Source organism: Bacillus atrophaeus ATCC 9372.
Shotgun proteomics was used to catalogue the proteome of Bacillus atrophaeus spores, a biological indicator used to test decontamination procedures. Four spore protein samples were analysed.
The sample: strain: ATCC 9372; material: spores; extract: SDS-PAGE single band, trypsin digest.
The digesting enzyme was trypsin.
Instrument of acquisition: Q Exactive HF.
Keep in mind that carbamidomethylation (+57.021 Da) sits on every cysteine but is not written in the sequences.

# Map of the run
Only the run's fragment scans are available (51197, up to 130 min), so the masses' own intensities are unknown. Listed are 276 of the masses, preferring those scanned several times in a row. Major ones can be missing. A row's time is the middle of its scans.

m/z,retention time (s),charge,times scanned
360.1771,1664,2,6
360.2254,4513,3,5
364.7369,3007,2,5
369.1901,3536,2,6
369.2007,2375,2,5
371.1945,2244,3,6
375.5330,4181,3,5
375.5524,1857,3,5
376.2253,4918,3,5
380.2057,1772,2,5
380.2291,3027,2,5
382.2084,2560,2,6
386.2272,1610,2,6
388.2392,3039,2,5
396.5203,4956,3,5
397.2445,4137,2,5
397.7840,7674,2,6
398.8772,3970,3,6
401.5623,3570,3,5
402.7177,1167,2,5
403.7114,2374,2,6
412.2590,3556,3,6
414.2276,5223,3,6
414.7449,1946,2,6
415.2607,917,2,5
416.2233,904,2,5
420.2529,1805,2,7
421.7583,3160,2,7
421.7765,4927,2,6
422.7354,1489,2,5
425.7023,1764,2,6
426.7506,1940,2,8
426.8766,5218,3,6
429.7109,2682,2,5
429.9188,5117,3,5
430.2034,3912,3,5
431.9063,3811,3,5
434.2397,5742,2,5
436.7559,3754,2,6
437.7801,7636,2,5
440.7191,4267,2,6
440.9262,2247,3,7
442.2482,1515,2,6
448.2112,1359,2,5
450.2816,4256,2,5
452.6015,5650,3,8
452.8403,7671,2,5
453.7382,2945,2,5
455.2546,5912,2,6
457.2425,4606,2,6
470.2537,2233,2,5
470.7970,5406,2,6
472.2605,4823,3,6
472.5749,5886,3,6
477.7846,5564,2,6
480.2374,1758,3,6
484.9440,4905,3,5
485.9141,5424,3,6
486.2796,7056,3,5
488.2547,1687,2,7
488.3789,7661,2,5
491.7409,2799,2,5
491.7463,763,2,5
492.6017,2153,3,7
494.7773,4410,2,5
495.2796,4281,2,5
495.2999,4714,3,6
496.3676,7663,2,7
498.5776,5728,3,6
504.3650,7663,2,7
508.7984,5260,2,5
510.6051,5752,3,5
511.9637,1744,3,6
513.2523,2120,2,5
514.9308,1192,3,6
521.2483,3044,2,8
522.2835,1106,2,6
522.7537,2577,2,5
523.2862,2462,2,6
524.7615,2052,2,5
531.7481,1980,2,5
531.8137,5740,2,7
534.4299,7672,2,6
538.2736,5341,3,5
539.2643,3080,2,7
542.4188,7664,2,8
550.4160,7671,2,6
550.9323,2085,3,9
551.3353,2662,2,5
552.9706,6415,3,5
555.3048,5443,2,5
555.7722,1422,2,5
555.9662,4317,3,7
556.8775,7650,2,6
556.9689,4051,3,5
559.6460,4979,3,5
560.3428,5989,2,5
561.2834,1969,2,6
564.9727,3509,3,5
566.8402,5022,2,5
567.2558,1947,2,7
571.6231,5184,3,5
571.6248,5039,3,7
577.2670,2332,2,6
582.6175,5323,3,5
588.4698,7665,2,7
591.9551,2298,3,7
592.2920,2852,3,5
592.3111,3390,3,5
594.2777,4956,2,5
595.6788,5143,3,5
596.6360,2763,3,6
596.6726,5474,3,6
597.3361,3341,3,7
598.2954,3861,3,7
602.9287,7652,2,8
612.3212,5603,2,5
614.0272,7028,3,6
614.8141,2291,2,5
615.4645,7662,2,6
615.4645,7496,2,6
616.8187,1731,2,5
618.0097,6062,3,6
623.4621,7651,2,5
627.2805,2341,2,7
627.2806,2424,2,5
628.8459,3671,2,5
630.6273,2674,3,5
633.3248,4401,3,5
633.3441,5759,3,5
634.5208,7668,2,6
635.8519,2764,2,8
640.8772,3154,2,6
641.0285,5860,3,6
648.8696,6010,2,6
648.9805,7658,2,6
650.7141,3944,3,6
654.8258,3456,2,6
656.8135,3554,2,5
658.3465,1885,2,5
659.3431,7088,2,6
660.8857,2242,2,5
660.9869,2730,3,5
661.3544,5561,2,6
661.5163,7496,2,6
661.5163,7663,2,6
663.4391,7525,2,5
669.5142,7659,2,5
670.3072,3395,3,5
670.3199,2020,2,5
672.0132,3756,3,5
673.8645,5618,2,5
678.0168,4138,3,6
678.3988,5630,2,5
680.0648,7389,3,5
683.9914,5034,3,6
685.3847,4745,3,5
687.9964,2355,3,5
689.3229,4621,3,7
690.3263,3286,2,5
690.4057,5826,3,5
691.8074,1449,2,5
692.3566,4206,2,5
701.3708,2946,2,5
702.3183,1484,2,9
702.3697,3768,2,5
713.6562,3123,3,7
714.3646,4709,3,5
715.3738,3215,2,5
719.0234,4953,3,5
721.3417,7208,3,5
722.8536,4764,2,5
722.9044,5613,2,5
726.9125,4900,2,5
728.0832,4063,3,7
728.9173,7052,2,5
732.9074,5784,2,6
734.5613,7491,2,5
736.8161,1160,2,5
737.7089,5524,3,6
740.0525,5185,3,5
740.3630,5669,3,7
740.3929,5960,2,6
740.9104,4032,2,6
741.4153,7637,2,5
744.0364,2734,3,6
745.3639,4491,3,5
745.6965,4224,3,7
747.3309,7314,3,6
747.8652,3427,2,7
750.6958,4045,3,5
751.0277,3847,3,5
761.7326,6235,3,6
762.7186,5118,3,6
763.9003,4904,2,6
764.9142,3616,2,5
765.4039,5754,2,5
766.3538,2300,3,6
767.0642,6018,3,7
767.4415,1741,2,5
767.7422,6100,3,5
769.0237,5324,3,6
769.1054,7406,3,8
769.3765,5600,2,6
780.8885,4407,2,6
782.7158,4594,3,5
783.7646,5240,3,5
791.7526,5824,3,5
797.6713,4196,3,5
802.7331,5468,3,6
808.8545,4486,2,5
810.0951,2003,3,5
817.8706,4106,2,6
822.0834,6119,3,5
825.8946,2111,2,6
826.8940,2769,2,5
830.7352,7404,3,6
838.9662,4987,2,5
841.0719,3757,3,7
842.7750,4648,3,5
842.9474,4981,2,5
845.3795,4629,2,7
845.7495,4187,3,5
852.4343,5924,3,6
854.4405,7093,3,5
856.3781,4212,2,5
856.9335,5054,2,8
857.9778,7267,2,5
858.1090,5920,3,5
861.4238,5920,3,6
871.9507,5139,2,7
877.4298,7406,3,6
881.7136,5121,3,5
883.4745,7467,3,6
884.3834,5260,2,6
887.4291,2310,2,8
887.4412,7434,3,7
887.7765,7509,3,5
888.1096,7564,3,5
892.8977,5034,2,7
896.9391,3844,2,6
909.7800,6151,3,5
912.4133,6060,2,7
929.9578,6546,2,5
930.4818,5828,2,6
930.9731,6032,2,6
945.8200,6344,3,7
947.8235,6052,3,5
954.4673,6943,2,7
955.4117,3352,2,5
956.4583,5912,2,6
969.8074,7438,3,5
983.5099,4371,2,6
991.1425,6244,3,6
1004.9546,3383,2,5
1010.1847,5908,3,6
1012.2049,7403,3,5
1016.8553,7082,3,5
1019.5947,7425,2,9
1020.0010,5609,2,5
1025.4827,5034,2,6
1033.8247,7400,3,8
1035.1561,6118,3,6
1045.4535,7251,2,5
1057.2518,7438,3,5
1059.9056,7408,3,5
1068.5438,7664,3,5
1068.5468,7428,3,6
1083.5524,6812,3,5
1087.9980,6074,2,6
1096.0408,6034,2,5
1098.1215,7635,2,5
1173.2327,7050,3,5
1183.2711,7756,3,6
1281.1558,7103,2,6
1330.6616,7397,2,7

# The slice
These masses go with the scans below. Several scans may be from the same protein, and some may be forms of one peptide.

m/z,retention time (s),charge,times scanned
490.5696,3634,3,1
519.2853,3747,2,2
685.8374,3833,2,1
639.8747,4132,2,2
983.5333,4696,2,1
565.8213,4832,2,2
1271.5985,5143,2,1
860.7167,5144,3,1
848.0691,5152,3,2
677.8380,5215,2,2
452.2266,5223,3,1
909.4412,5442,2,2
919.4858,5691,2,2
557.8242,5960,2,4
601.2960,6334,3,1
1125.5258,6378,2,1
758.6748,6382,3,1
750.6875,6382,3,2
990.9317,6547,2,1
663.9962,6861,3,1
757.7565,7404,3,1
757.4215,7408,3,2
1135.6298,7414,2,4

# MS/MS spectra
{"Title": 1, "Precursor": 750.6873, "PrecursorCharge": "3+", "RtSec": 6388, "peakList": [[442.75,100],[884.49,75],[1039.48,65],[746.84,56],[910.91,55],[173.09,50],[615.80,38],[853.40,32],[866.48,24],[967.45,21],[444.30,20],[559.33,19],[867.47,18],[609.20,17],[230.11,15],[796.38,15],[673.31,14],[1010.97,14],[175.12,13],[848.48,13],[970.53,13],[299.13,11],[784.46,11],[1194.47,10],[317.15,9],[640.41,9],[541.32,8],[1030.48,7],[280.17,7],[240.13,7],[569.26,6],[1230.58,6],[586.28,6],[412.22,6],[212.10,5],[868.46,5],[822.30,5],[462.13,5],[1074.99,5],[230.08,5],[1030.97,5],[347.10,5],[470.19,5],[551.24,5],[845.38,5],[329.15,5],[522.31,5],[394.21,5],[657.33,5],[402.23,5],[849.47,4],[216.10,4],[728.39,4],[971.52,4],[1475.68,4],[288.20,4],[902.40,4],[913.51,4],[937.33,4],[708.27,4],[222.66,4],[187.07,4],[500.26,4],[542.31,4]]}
Match: TAGSLDNVFDCADPLDDRLR [0.99]
From: Acyl-CoA dehydrogenase (BATR1942_02810, A0ABM5LUK9)
Ion assignments:
y7++: 442.75
y7: 884.49
y18++: 1039.48
y12++: 746.84
y15++: 910.91
b2: 173.09
y10++: 615.80
y14++: 853.40
y7-H2O: 866.48
y16++: 967.45
y3: 444.30
y4: 559.33
y7-NH3: 867.47
b3: 230.11
y13++: 796.38
y11++: 673.31
y17++: 1010.97
y1: 175.12
b4-H2O: 299.13
b4: 317.15
y4-H2O: 541.32
y18-H2O++: 1030.48
y4++: 280.17
y10: 1230.58
b5-H2O: 412.22
b3-H2O: 212.10
int(DCAD): 462.13
y19++: 1074.99
int(DN): 230.08
y18-NH3++: 1030.97
int(DCA): 347.10
int(DNV): 329.15
y5-NH3: 657.33
int(AGS): 216.10
y2: 288.20
y15-NH3++: 902.40
y3++: 222.66
int(AD): 187.07
y8++: 500.26
y4-NH3: 542.31

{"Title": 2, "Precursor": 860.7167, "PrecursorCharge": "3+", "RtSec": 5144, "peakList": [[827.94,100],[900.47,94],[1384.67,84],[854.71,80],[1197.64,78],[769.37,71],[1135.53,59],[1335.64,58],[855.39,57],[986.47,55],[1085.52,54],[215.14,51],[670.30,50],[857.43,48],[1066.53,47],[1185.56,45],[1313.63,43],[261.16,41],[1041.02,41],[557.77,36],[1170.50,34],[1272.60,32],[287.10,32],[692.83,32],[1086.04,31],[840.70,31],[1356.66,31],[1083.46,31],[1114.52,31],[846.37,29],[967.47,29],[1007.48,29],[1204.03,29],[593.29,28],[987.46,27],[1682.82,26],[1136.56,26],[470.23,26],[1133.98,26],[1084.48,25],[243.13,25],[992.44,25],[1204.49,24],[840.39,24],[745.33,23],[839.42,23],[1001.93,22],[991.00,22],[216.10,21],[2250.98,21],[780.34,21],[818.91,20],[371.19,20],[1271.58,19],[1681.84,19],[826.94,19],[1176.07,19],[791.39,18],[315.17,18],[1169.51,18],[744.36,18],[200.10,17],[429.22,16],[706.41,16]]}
Match: ELATYASECAINKVNCSEVLDR and a calcium ion in place of two protons (+37.947 Da), position not fixed by the fragments [0.40]
From: Acyl-CoA dehydrogenase (BATR1942_02810, A0ABM5LUK9), if the peptide is right
Ion assignments:
precursor-H2O+++: 854.71
a2: 215.14
y18++: 1083.46
y19++: 1133.98
b2: 243.13
y8: 992.44
b13++: 745.33
y14++: 839.42
y17++: 1001.93
y20++: 1169.51

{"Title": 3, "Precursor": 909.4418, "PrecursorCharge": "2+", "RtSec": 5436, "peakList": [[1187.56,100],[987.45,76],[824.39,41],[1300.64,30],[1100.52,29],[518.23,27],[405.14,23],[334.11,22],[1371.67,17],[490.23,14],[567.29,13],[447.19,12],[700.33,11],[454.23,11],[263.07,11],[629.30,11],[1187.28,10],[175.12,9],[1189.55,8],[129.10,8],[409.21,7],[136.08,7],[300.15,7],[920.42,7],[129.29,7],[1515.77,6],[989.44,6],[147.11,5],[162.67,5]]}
Match: IADM(ox)AISIYGAESAAYR [0.99]
From: Acyl-CoA dehydrogenase (BATR1942_02810, A0ABM5LUK9)
Ion assignments:
y11: 1187.56
y9: 987.45
y8: 824.39
y12: 1300.64
y10: 1100.52
b5: 518.23
int(ADM(ox)A): 405.14
int(ADM(ox)): 334.11
y13: 1371.67
a5: 490.23
y5: 567.29
b4: 447.19
b7-H2O: 700.33
b5-CH4SO: 454.23
int(DM(ox)): 263.07
y1: 175.12
y3: 409.21
Imm-Y: 136.08
b3: 300.15

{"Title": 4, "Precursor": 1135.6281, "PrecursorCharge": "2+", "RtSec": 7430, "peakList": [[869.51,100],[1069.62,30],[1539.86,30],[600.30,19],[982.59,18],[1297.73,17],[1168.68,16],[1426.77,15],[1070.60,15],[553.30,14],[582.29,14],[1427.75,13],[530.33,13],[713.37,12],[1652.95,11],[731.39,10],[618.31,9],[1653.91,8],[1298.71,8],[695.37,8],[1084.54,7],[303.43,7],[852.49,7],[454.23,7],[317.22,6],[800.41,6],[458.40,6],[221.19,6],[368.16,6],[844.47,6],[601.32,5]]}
Match: GSSTATLILEEVSIPIENVLGK [0.90]
From: Acyl-CoA dehydrogenase (BATR1942_02810, A0ABM5LUK9)
Ion assignments:
y8: 869.51
y10: 1069.62
y14: 1539.86
b7-H2O: 600.30
y9: 982.59
y12: 1297.73
y11: 1168.68
y13: 1426.77
int(PIENV): 553.30
y5: 530.33
b8-H2O: 713.37
y15: 1652.95
b8: 731.39
b7: 618.31
b11-H2O: 1084.54
y8-NH3: 852.49
y3: 317.22
b9: 844.47

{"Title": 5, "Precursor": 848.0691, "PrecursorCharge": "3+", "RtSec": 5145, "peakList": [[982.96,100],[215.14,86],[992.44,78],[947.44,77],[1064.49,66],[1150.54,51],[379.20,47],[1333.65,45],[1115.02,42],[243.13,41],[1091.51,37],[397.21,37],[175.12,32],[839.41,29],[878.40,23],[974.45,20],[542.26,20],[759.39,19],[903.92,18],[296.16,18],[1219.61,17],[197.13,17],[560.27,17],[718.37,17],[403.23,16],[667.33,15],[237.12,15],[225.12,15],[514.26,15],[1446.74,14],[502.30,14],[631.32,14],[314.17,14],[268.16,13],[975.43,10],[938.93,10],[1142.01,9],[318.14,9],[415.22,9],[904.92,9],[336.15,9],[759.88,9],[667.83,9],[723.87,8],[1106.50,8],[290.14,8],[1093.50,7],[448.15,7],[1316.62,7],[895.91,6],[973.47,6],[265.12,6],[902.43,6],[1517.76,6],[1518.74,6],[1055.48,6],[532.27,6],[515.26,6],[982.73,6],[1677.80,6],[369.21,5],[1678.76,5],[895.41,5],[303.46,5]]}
Match: ELATYASECAINKVNCSEVLDR [0.99]
From: Acyl-CoA dehydrogenase (BATR1942_02810, A0ABM5LUK9)
Ion assignments:
y17++: 982.96
a2: 215.14
y8: 992.44
y16++: 947.44
y18++: 1064.49
y20++: 1150.54
y11: 1333.65
y19++: 1115.02
b2: 243.13
y9: 1091.51
b4-H2O: 397.21
y1: 175.12
y14++: 839.41
y7: 878.40
y13++: 759.39
y15++: 903.92
b3-H2O: 296.16
y10: 1219.61
b5-H2O: 560.27
y6: 718.37
y3: 403.23
y11++: 667.33
int(TY-CO): 237.12
b2-H2O: 225.12
y12: 1446.74
y4: 502.30
b3: 314.17
y8-NH3: 975.43
y16-NH3++: 938.93
y20-NH3++: 1142.01
int(ATY-H2O): 318.14
b4: 415.22
int(ATY): 336.15
y12++: 723.87
y19-NH3++: 1106.50
y2: 290.14
int(ASEC): 448.15
y11-NH3: 1316.62
y15-NH3++ M+1: 895.91
int(TY): 265.12
y13: 1517.76
y18-H2O++: 1055.48
y14: 1677.80
y15-NH3++: 895.41

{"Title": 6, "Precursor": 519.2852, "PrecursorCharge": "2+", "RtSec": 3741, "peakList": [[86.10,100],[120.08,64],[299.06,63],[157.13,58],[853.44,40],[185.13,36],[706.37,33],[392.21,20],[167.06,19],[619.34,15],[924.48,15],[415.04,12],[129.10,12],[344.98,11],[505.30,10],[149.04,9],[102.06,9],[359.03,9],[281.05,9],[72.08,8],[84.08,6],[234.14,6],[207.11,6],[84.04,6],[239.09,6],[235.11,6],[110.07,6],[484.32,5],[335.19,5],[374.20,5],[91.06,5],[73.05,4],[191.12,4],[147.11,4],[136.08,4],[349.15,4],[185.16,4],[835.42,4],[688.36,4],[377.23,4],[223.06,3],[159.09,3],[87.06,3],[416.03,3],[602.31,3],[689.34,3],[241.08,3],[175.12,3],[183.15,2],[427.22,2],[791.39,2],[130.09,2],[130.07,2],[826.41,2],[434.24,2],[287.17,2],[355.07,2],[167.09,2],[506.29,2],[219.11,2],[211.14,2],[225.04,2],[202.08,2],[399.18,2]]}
Match: LAFSNIGTSK [0.99]
From: Acyl-CoA dehydrogenase (BATR1942_02810, A0ABM5LUK9)
Ion assignments:
Imm-L/I: 86.10
Imm-F: 120.08
a2: 157.13
y8: 853.44
b2: 185.13
y7: 706.37
y4: 392.21
y6: 619.34
y9: 924.48
y1-H2O: 129.10
y5: 505.30
Imm-K-NH3: 84.08
y2: 234.14
int(FS-CO): 207.11
int(FS): 235.11
y3: 335.19
y4-H2O: 374.20
int(AF-CO): 191.12
y1: 147.11
int(FSN): 349.15
y7-H2O: 688.36
Imm-N: 87.06
y6-NH3: 602.31
y7-NH3: 689.34
y8++: 427.22
y1-NH3: 130.09
int(AF): 219.11
int(SN): 202.08

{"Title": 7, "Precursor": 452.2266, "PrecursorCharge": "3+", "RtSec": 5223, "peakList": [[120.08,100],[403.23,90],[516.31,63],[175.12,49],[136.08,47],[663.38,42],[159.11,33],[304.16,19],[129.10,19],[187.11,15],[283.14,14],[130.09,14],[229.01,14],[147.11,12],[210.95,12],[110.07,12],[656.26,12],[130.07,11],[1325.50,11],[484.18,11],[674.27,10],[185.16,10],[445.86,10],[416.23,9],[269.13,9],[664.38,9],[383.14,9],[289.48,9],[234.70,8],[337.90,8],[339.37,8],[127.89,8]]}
Match: TTEGMTAFIVER [0.90]
From: Acyl-CoA dehydrogenase (BATR1942_02810, A0ABM5LUK9)
Ion assignments:
Imm-F: 120.08
y3: 403.23
y4: 516.31
y1: 175.12
y5: 663.38
y2: 304.16
b7-H2O: 674.27

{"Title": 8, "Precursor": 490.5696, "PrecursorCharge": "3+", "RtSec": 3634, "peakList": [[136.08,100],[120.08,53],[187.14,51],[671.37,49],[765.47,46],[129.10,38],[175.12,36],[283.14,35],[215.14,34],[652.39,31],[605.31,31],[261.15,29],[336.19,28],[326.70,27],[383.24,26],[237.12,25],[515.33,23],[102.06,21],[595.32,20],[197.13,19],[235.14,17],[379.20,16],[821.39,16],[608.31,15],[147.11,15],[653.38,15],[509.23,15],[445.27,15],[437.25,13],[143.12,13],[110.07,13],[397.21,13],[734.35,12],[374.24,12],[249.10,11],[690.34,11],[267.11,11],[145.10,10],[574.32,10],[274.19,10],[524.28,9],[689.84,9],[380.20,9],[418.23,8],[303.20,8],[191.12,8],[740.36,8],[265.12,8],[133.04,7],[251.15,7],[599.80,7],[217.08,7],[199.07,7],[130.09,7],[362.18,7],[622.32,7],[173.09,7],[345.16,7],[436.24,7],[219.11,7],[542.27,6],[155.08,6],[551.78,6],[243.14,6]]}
Against scan 5, this peptide measures about 1072.50 Da lighter. The peaks in common include scan 5's b2. Moved by the same mass: scan 5's y10 to 147.11 (y1 here), y11 to 261.15 (y2 here), y12 to 374.24 (y3 here), y13 to 445.27 (y4 here), y14 to 605.31 (y5 here).
Match: ELATYASECAINK [0.99]
From: Acyl-CoA dehydrogenase (BATR1942_02810, A0ABM5LUK9)
Ion assignments:
Imm-Y: 136.08
y1-H2O: 129.10
a2: 215.14
y5: 605.31
y2: 261.15
a1: 102.06
y7: 821.39
y1: 147.11
y4: 445.27
b4-H2O: 397.21
y6: 734.35
y3: 374.24
Imm-C(cam): 133.04
y1-NH3: 130.09
int(CAI): 345.16
b2: 243.14
Probable second peptide in the scan: FYPGVDGVK (2+), giving y3 303.20, y4 418.23, y6 574.32, y7 671.37

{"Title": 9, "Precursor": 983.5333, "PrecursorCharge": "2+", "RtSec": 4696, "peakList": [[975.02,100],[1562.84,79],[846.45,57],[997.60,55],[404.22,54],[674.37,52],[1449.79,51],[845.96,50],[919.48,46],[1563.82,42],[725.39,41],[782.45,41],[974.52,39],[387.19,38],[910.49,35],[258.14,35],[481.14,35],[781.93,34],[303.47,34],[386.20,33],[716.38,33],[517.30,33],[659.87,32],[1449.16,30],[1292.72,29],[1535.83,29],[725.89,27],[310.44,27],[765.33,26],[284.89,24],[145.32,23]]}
Match: KQFNRPIISFSMIQEK [0.99]
From: Acyl-CoA dehydrogenase (BATR1942_02810, A0ABM5LUK9)
Ion assignments:
precursor-NH3++: 975.02
b13: 1562.84
y14-H2O++: 846.45
b8: 997.60
y3: 404.22
b5: 674.37
b12: 1449.79
b14++: 845.96
y15++: 919.48
b12++: 725.39
precursor-H2O++: 974.52
y3-NH3: 387.19
b15++: 910.49
y2-H2O: 258.14
b13++: 781.93
y3-H2O: 386.20
b12-H2O++: 716.38
y4: 517.30
b11++: 659.87
y11: 1292.72

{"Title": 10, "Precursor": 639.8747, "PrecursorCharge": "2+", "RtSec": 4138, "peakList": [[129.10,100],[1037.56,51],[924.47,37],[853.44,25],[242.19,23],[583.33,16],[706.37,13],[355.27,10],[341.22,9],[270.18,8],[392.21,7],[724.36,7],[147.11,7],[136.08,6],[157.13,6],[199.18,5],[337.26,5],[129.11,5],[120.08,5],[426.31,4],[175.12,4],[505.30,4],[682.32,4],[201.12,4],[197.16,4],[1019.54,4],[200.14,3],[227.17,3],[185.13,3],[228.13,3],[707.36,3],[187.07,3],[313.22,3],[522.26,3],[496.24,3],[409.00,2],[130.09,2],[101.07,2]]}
Relative to scan 6, the neutral mass is about 241.18 Da heavier. The peaks in common include scan 6's y1, y4, y5, y7, y8 and y9. Shifted by that mass: that scan's b2 to 426.31 (b4 here).
Match: LKLAFSNIGTSK [0.99]
From: Acyl-CoA dehydrogenase (BATR1942_02810, A0ABM5LUK9)
Ion assignments:
y1-H2O: 129.10
y10: 1037.56
y9: 924.47
y8: 853.44
b2: 242.19
y11++: 583.33
y7: 706.37
b3: 355.27
y4: 392.21
y1: 147.11
int(LA-CO): 157.13
b3-H2O: 337.26
Imm-F: 120.08
b4: 426.31
y5: 505.30
int(NI-CO): 200.14
int(LA): 185.13
int(NI): 228.13
int(KLA): 313.22
y1-NH3: 130.09

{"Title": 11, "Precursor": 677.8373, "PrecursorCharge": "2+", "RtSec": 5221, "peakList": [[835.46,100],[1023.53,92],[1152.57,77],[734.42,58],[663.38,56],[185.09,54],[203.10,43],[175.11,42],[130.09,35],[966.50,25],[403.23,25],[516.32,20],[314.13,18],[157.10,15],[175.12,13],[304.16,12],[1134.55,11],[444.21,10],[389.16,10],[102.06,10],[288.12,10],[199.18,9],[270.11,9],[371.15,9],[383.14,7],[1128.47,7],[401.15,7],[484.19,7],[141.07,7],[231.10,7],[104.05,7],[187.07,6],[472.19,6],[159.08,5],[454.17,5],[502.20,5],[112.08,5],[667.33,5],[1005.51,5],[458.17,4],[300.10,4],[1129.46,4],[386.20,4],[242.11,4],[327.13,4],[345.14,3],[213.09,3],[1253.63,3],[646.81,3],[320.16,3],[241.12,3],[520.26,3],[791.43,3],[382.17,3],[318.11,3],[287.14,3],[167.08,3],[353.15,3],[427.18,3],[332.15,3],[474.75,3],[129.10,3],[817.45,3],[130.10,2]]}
Same neutral mass as scan 7, in a different charge state and at about the same time. The peaks in common include that scan's y1, y2, y3, y4 and y5.
Match: TTEGMTAFIVER [0.99]
From: Acyl-CoA dehydrogenase (BATR1942_02810, A0ABM5LUK9)
Ion assignments:
y7: 835.46
y9: 1023.53
y10: 1152.57
y6: 734.42
y5: 663.38
b2-H2O: 185.09
b2: 203.10
a2: 175.11
y8: 966.50
y3: 403.23
y4: 516.32
b3-H2O: 314.13
y1: 175.12
y2: 304.16
y10-H2O: 1134.55
b4: 389.16
Imm-E: 102.06
int(TEG): 288.12
int(TEG-H2O): 270.11
b4-H2O: 371.15
int(TE): 231.10
Imm-M: 104.05
int(EG): 187.07
int(EG-CO): 159.08
b5-H2O: 502.20
y9-H2O: 1005.51
int(EGM-H2O): 300.10
y3-NH3: 386.20
int(TE-H2O): 213.09
int(TAF): 320.16
int(EGM): 318.11
b3: 332.15
y8-H2O++: 474.75
y7-H2O: 817.45

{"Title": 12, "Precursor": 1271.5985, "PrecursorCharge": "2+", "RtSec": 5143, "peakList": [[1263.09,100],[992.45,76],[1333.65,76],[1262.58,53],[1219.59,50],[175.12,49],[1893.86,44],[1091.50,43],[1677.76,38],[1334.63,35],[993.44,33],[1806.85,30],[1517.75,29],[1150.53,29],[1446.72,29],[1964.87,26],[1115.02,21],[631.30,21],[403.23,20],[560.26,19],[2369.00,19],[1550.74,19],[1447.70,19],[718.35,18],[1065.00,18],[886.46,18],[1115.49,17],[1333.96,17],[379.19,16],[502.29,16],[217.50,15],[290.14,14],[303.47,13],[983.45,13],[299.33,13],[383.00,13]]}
The same neutral mass as scan 5, in a different charge state and at about the same time. The peaks in common include that scan's y9, y10, y11, y12, y13, y14, y19++ and y20++.
Match: ELATYASECAINKVNCSEVLDR [0.99]
From: Acyl-CoA dehydrogenase (BATR1942_02810, A0ABM5LUK9)
Ion assignments:
precursor-NH3++: 1263.09
y8: 992.45
y11: 1333.65
precursor-H2O++: 1262.58
y10: 1219.59
y1: 175.12
y16: 1893.86
y9: 1091.50
y14: 1677.76
y15: 1806.85
y13: 1517.75
y20++: 1150.53
y12: 1446.72
y17: 1964.87
y19++: 1115.02
b6-H2O: 631.30
y3: 403.23
b5-H2O: 560.26
b14: 1550.74
b7-H2O: 718.35
y4: 502.29
y2: 290.14

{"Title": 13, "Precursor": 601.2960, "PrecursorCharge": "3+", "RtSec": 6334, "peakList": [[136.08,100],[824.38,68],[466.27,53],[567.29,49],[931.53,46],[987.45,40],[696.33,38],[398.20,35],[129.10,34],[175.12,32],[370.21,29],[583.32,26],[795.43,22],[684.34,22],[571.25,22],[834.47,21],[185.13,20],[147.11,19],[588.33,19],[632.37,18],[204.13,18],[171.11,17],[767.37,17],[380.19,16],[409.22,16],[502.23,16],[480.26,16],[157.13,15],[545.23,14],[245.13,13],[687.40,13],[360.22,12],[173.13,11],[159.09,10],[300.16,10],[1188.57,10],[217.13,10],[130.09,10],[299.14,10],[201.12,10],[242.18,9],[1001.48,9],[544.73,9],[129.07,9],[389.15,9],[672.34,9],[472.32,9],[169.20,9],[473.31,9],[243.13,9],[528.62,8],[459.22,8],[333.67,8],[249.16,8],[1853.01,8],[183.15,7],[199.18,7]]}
Relative to scan 3, this peptide measures about 16.00 Da lighter. Recurring here: that scan's b3, y1, y3, y5, y8 and y9. Shifted by that mass: that scan's b5 to 502.23.
Match: IADMAISIYGAESAAYR [0.99]
From: Acyl-CoA dehydrogenase (BATR1942_02810, A0ABM5LUK9)
Ion assignments:
Imm-Y: 136.08
y8: 824.38
y5: 567.29
y9: 987.45
y6: 696.33
y1: 175.12
b7-H2O: 684.34
b2: 185.13
y7: 767.37
y3: 409.22
b5: 502.23
y4: 480.26
a2: 157.13
int(IS-CO): 173.13
b3: 300.16
int(IS): 201.12
int(GA): 129.07

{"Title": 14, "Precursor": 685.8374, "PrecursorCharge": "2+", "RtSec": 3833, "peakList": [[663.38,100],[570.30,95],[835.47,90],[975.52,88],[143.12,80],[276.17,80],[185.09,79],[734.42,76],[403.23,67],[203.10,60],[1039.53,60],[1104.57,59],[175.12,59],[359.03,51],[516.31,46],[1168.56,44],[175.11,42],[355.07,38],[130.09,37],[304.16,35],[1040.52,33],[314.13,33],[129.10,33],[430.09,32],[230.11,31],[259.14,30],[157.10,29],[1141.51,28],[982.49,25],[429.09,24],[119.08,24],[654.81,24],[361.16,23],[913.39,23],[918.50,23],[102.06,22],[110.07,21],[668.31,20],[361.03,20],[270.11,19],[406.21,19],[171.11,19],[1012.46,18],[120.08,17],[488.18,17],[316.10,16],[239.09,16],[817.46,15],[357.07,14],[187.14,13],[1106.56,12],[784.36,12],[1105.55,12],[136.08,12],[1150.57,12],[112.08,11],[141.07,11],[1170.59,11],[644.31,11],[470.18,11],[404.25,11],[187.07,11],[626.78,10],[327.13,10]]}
Against scan 11, this peptide measures about 16.00 Da heavier. The peaks in common include that scan's b2, y1, y2, y3, y4, y5, y6 and y7. Moved by the same mass: that scan's y9 to 1039.53, y10 to 1168.56.
Match: TTEGM(ox)TAFIVER [0.99]
From: Acyl-CoA dehydrogenase (BATR1942_02810, A0ABM5LUK9)
Ion assignments:
y5: 663.38
y7: 835.47
y9-CH4SO: 975.52
b2-H2O: 185.09
y6: 734.42
y3: 403.23
b2: 203.10
y9: 1039.53
y10-CH4SO: 1104.57
y1: 175.12
y4: 516.31
y10: 1168.56
a2: 175.11
y2: 304.16
b3-H2O: 314.13
Imm-E: 102.06
Imm-F: 120.08
y7-H2O: 817.46
int(EG): 187.07

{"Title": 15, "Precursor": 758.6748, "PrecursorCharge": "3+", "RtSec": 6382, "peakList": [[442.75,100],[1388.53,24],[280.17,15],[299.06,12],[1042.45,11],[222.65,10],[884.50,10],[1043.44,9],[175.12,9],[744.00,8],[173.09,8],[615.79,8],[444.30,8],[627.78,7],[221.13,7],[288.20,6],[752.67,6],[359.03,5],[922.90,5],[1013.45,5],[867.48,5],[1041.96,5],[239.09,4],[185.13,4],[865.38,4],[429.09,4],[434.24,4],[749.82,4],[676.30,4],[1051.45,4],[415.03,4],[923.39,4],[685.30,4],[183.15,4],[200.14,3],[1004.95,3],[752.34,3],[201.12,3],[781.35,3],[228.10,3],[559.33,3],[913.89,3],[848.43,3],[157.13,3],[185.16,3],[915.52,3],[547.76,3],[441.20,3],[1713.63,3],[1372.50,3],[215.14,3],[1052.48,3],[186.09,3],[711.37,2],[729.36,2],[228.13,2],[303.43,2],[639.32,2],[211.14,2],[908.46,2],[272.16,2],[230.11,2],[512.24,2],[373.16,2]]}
Against scan 1, this peptide measures about 23.96 Da heavier. Shared peaks include scan 1's y1, y2, y3, y3++, y4, y4++, y7 and y7++. Moved by the same mass, divided by the ion's charge: scan 1's y8++ to 512.24, y10++ to 627.78, y11++ to 685.30, y14++ to 865.38, y15++ to 922.90.
Match: TAGSLDNVFDCADPLDDRLR + an aluminium ion in place of three protons (+23.958 Da) (site open) [0.90]
From: Acyl-CoA dehydrogenase (BATR1942_02810, A0ABM5LUK9)
Ion assignments:
y7++: 442.75
y4++: 280.17
y18-H2O++: 1042.45
y3++: 222.65
y7: 884.50
y1: 175.12
b2: 173.09
y3: 444.30
y10++: 627.78
y2: 288.20
precursor-H2O+++: 752.67
y15++: 922.90
y7-NH3: 867.48
y14++: 865.38
y7-NH3++: 434.24
y12-H2O++: 749.82
y18++: 1051.45
y11++: 685.30
int(PL-CO): 183.15
int(SL): 201.12
y4: 559.33
y15-H2O++: 913.89
y9++: 547.76
int(PLDD): 441.20
b13-H2O: 1372.50
int(PL): 211.14
b3: 230.11
y8++: 512.24

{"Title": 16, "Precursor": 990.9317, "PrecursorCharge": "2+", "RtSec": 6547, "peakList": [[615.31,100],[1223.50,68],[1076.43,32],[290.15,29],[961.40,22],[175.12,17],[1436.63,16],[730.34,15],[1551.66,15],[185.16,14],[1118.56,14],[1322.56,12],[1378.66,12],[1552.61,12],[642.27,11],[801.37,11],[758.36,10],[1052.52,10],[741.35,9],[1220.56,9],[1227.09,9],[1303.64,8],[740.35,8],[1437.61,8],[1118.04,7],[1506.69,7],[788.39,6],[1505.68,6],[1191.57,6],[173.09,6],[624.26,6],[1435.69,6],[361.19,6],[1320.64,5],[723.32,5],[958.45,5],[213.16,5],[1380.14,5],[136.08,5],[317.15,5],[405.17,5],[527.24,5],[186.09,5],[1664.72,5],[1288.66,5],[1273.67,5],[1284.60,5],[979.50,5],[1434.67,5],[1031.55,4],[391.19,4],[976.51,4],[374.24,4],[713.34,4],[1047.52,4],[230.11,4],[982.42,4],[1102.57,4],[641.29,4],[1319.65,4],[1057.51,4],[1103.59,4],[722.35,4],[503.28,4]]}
Relative to scan 1, this peptide measures about 269.19 Da lighter. The peaks in common include scan 1's b2, b3, b4 and y1. Shifted by that mass: scan 1's y4 to 290.15 (y2 here), y7 to 615.31 (y5 here), y10 to 961.40 (y8 here).
Match: TAGSLDNVFDCADPLDDR [0.99]
From: Acyl-CoA dehydrogenase (BATR1942_02810, A0ABM5LUK9)
Ion assignments:
y5: 615.31
y10: 1223.50
y9: 1076.43
y2: 290.15
y8: 961.40
y1: 175.12
y12: 1436.63
y6: 730.34
y13: 1551.66
y11: 1322.56
b7-NH3: 642.27
y7: 801.37
b8: 758.36
b8-NH3: 741.35
b8-H2O: 740.35
b2: 173.09
b4: 317.15
y3: 405.17
b6-H2O: 527.24
y14: 1664.72
b3: 230.11
precursor-NH3++: 982.42
b7-H2O: 641.29
Probable second peptide in the scan: AFAALADVYVNDAFGAAHR (2+), giving b4 361.19, y9 958.45, y12 1319.65, y13 1434.67

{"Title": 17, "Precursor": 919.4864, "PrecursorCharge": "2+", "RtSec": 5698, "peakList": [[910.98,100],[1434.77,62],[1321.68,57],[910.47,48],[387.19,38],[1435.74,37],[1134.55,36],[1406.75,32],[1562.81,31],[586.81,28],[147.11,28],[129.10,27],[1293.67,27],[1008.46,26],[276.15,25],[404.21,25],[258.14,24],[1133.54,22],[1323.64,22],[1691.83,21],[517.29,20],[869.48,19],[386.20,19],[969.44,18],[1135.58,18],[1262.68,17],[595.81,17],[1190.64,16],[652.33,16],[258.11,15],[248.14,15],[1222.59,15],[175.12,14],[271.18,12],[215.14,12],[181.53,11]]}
Relative to scan 9, the neutral mass is about 128.09 Da lighter. Recurring here: scan 9's y3 and y4. Shifted by that mass, divided by the ion's charge: that scan's b11++ to 595.81 (b10++ here), b12 to 1321.68 (b11 here), b13 to 1434.77 (b12 here).
Match: QFNRPIISFSMIQEK [0.90]
From: Acyl-CoA dehydrogenase (BATR1942_02810, A0ABM5LUK9)
Ion assignments:
precursor-NH3++: 910.98
b12: 1434.77
b11: 1321.68
precursor-H2O++: 910.47
y3-NH3: 387.19
b13: 1562.81
b10-H2O++: 586.81
y1: 147.11
y1-H2O: 129.10
a11: 1293.67
y2: 276.15
y3: 404.21
y2-H2O: 258.14
b14: 1691.83
y4: 517.29
y3-H2O: 386.20
b10++: 595.81
b10: 1190.64
b11-H2O++: 652.33
int(QE): 258.11
a2: 248.14

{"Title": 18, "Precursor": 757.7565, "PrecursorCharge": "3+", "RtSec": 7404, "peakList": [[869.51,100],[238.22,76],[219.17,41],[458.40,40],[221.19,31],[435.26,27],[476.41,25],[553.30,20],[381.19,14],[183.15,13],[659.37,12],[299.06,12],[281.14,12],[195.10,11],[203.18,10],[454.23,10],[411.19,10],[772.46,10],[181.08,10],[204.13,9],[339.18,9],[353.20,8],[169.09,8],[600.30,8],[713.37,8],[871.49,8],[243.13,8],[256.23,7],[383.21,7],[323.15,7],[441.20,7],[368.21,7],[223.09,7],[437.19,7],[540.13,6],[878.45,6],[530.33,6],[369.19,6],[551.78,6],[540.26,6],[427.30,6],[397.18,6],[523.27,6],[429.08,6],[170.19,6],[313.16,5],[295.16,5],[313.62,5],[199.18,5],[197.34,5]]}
Match: GSSTATLILEEVSIPIENVLGK picked at isotope +1 [0.60]
From: Acyl-CoA dehydrogenase (BATR1942_02810, A0ABM5LUK9), if the peptide is right
Ion assignments:
y8: 869.51
y8++: 435.26
int(PIENV): 553.30
y6: 659.37
int(PIEN): 454.23
y7: 772.46
y2: 204.13
b7-H2O: 600.30
y5: 530.33

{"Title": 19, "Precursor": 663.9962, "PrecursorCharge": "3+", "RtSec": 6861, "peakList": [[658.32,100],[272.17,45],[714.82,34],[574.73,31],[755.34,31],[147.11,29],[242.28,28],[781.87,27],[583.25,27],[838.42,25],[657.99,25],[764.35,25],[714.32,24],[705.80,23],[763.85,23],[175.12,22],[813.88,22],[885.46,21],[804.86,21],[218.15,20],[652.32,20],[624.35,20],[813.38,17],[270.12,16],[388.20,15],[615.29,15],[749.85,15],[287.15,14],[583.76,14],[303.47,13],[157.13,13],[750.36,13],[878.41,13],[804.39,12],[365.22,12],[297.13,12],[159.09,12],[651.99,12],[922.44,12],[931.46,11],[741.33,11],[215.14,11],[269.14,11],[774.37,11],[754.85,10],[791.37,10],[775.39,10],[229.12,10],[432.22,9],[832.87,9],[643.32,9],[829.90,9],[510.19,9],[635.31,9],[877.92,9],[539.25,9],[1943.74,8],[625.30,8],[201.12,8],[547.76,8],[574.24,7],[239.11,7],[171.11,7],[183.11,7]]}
Match: QWITNAQVADVYVVFAK plus a calcium ion in place of two protons (+37.947 Da), site not determined [0.40]
From: Acyl-CoA dehydrogenase (BATR1942_02810, A0ABM5LUK9), if the peptide is right
Ion assignments:
precursor-NH3+++: 658.32
y1: 147.11
y14++: 781.87
y15++: 838.42
precursor-H2O+++: 657.99
y2: 218.15
a2: 287.15
y3: 365.22
b2-H2O: 297.13
Imm-W: 159.09
y16-H2O++: 922.44
y16++: 931.46
b5: 643.32
y15-NH3++: 829.90
b5-H2O: 625.30
y2-NH3: 201.12
y3++: 183.11

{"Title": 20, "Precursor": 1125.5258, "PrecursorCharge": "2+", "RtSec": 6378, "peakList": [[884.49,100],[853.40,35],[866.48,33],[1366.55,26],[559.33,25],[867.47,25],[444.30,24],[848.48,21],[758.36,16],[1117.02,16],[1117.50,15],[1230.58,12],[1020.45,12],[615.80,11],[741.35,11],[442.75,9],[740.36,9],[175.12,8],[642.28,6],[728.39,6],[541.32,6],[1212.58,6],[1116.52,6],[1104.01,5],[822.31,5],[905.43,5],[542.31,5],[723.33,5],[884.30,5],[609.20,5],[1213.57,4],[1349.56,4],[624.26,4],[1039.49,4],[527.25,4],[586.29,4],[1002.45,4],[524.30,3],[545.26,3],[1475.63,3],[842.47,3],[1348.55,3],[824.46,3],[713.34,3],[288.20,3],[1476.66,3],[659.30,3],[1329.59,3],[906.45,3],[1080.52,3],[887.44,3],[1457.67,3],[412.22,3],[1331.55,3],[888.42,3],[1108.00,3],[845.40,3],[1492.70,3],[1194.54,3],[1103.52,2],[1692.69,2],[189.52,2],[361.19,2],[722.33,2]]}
The same neutral mass as scan 1, at another charge and at about the same time. Recurring here: that scan's y2, y3, y4, y7, y10, y10++, y14++ and y18++.
Match: TAGSLDNVFDCADPLDDRLR [0.99]
From: Acyl-CoA dehydrogenase (BATR1942_02810, A0ABM5LUK9)
Ion assignments:
y7: 884.49
y14++: 853.40
y7-H2O: 866.48
b13: 1366.55
y4: 559.33
y7-NH3: 867.47
y3: 444.30
b8: 758.36
precursor-NH3++: 1117.02
y10: 1230.58
b10: 1020.45
y10++: 615.80
b8-NH3: 741.35
b8-H2O: 740.36
y1: 175.12
b7-NH3: 642.28
y4-H2O: 541.32
y10-H2O: 1212.58
precursor-H2O++: 1116.52
b9: 905.43
y4-NH3: 542.31
y10-NH3: 1213.57
b13-H2O M+1: 1349.56
y18++: 1039.49
b6-H2O: 527.25
b10-H2O: 1002.45
b6: 545.26
y12-NH3: 1475.63
b13-H2O: 1348.55
y2: 288.20
b7: 659.30
b9-H2O: 887.44
b5-H2O: 412.22
b9-NH3: 888.42
y12: 1492.70
int(NVF): 361.19

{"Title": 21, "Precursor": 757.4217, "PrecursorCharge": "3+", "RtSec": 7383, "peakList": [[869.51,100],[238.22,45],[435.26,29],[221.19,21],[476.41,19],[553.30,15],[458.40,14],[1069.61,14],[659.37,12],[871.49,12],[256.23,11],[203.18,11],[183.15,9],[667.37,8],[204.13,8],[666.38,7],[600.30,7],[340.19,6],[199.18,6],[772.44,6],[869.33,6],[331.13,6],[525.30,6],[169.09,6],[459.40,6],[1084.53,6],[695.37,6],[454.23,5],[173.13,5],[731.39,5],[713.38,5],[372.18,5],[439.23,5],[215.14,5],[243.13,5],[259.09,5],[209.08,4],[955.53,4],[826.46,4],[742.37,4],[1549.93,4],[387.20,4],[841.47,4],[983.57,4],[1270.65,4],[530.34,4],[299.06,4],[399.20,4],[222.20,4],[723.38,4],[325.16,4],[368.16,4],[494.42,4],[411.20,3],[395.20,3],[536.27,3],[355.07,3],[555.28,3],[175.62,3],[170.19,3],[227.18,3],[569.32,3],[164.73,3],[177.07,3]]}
The same neutral mass as scan 4, in a different charge state. Recurring here: scan 4's b8, y5, y8 and y10.
Match: GSSTATLILEEVSIPIENVLGK [0.90]
From: Acyl-CoA dehydrogenase (BATR1942_02810, A0ABM5LUK9)
Ion assignments:
y8: 869.51
y8++: 435.26
int(PIENV): 553.30
y10: 1069.61
y6: 659.37
y2: 204.13
int(PIENVL): 666.38
b7-H2O: 600.30
int(PIE): 340.19
y7: 772.44
int(PIEN): 454.23
b8: 731.39
b8-H2O: 713.38
int(LEE): 372.18
b9-H2O: 826.46
b13-H2O: 1270.65
y5: 530.34

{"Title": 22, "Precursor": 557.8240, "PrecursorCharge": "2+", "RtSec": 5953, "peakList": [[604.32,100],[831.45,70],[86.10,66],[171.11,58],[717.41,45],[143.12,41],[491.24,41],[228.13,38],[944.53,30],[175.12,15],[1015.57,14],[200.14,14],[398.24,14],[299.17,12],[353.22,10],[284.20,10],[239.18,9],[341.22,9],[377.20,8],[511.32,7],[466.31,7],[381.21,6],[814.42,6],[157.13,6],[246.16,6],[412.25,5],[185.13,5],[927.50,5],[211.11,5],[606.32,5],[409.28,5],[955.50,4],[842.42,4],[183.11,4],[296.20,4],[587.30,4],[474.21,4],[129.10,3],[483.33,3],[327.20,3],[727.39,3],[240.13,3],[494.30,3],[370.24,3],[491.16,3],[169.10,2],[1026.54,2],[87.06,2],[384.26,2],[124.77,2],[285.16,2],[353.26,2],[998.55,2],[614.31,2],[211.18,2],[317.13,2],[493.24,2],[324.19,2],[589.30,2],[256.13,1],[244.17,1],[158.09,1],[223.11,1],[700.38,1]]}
Match: VALNILNMAR [0.99]
From: Acyl-CoA dehydrogenase (BATR1942_02810, A0ABM5LUK9)
Ion assignments:
y5: 604.32
y7: 831.45
Imm-L/I: 86.10
b2: 171.11
y6: 717.41
a2: 143.12
y4: 491.24
int(LN): 228.13
y8: 944.53
y1: 175.12
y9: 1015.57
int(LN-CO): 200.14
b4: 398.24
int(ALN): 299.17
b3: 284.20
int(LNI): 341.22
y3: 377.20
b5: 511.32
b4-NH3: 381.21
y7-NH3: 814.42
int(AL-CO): 157.13
y2: 246.16
int(ALNI): 412.25
int(AL): 185.13
y8-NH3: 927.50
y5-NH3: 587.30
y4-NH3: 474.21
a5: 483.33
b5-NH3: 494.30
a4: 370.24
Imm-N: 87.06
y9-NH3: 998.55
int(NMA): 317.13
y1-NH3: 158.09
y6-NH3: 700.38

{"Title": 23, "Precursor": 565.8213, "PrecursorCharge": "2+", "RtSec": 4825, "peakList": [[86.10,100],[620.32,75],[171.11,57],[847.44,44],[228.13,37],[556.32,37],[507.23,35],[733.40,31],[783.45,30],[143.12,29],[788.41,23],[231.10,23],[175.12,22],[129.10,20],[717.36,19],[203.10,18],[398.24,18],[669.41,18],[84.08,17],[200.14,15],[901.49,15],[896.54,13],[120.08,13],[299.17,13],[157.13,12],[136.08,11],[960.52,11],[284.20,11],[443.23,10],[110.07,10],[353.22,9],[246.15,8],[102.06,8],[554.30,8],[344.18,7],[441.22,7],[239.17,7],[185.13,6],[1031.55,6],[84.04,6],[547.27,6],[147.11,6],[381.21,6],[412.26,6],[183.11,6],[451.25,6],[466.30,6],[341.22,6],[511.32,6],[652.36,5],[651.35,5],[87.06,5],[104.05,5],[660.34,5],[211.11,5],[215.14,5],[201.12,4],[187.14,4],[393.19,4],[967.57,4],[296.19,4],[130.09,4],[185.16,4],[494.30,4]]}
Compared with scan 22, the neutral mass is about 15.99 Da heavier. Recurring here: that scan's b2, b3, b4, b5, y1 and y2. Moved by the same mass: that scan's y3 to 393.19, y4 to 507.23, y5 to 620.32, y6 to 733.40, y7 to 847.44.
Match: VALNILNM(ox)AR [0.99]
From: Acyl-CoA dehydrogenase (BATR1942_02810, A0ABM5LUK9)
Ion assignments:
Imm-L/I: 86.10
y5: 620.32
b2: 171.11
y7: 847.44
int(LN): 228.13
y5-CH4SO: 556.32
y4: 507.23
y6: 733.40
y7-CH4SO: 783.45
a2: 143.12
y1: 175.12
b4: 398.24
y6-CH4SO: 669.41
int(LN-CO): 200.14
int(ALN): 299.17
int(AL-CO): 157.13
y8: 960.52
b3: 284.20
y4-CH4SO: 443.23
y2: 246.15
int(AL): 185.13
b4-NH3: 381.21
int(ALNI): 412.26
int(LNI): 341.22
b5: 511.32
Imm-N: 87.06
Imm-M: 104.05
y3: 393.19
y9-CH4SO: 967.57
b5-NH3: 494.30

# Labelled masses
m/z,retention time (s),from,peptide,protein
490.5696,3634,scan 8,ELATYASECAINK,Acyl-CoA dehydrogenase (A0ABM5LUK9)
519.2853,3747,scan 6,LAFSNIGTSK,Acyl-CoA dehydrogenase (A0ABM5LUK9)
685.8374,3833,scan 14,TTEGM(ox)TAFIVER,Acyl-CoA dehydrogenase (A0ABM5LUK9)
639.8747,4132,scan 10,LKLAFSNIGTSK,Acyl-CoA dehydrogenase (A0ABM5LUK9)
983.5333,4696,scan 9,KQFNRPIISFSMIQEK,Acyl-CoA dehydrogenase (A0ABM5LUK9)
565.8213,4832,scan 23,VALNILNM(ox)AR,Acyl-CoA dehydrogenase (A0ABM5LUK9)
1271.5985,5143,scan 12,ELATYASECAINKVNCSEVLDR,Acyl-CoA dehydrogenase (A0ABM5LUK9)
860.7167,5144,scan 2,ELATYASECAINKVNCSEVLDR with a calcium ion in place of two protons (+37.947 Da) (unlocalised) (only a guess),"Acyl-CoA dehydrogenase (A0ABM5LUK9), if the peptide is right"
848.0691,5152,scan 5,ELATYASECAINKVNCSEVLDR,Acyl-CoA dehydrogenase (A0ABM5LUK9)
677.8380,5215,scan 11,TTEGMTAFIVER,Acyl-CoA dehydrogenase (A0ABM5LUK9)
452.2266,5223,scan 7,TTEGMTAFIVER,Acyl-CoA dehydrogenase (A0ABM5LUK9)
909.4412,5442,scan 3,IADM(ox)AISIYGAESAAYR,Acyl-CoA dehydrogenase (A0ABM5LUK9)
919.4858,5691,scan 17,QFNRPIISFSMIQEK,Acyl-CoA dehydrogenase (A0ABM5LUK9)
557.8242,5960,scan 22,VALNILNMAR,Acyl-CoA dehydrogenase (A0ABM5LUK9)
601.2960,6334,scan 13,IADMAISIYGAESAAYR,Acyl-CoA dehydrogenase (A0ABM5LUK9)
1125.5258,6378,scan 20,TAGSLDNVFDCADPLDDRLR,Acyl-CoA dehydrogenase (A0ABM5LUK9)
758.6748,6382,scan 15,"TAGSLDNVFDCADPLDDRLR, carrying an aluminium ion in place of three protons (+23.958 Da) at an undetermined site",Acyl-CoA dehydrogenase (A0ABM5LUK9)
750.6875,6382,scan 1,TAGSLDNVFDCADPLDDRLR,Acyl-CoA dehydrogenase (A0ABM5LUK9)
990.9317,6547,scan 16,TAGSLDNVFDCADPLDDR,Acyl-CoA dehydrogenase (A0ABM5LUK9)
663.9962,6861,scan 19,QWITNAQVADVYVVFAK + a calcium ion in place of two protons (+37.947 Da) (site open) (only a guess),"Acyl-CoA dehydrogenase (A0ABM5LUK9), if the peptide is right"
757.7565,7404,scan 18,GSSTATLILEEVSIPIENVLGK picked at isotope +1 (uncertain),"Acyl-CoA dehydrogenase (A0ABM5LUK9), if the peptide is right"
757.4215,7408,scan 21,GSSTATLILEEVSIPIENVLGK,Acyl-CoA dehydrogenase (A0ABM5LUK9)
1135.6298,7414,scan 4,GSSTATLILEEVSIPIENVLGK,Acyl-CoA dehydrogenase (A0ABM5LUK9)

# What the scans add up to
- Scans 1, 3, 4, 5, 6, 7, 8, 9, 10, 11, 12, 13, 14, 15, 16, 17, 20, 21, 22 and 23: 12 peptides of Acyl-CoA dehydrogenase (BATR1942_02810, A0ABM5LUK9). These scans cover residues 197-208, 226-247, 254-275 and 289-363 of its 571 residues. Scans 2, 18 and 19 may belong here too.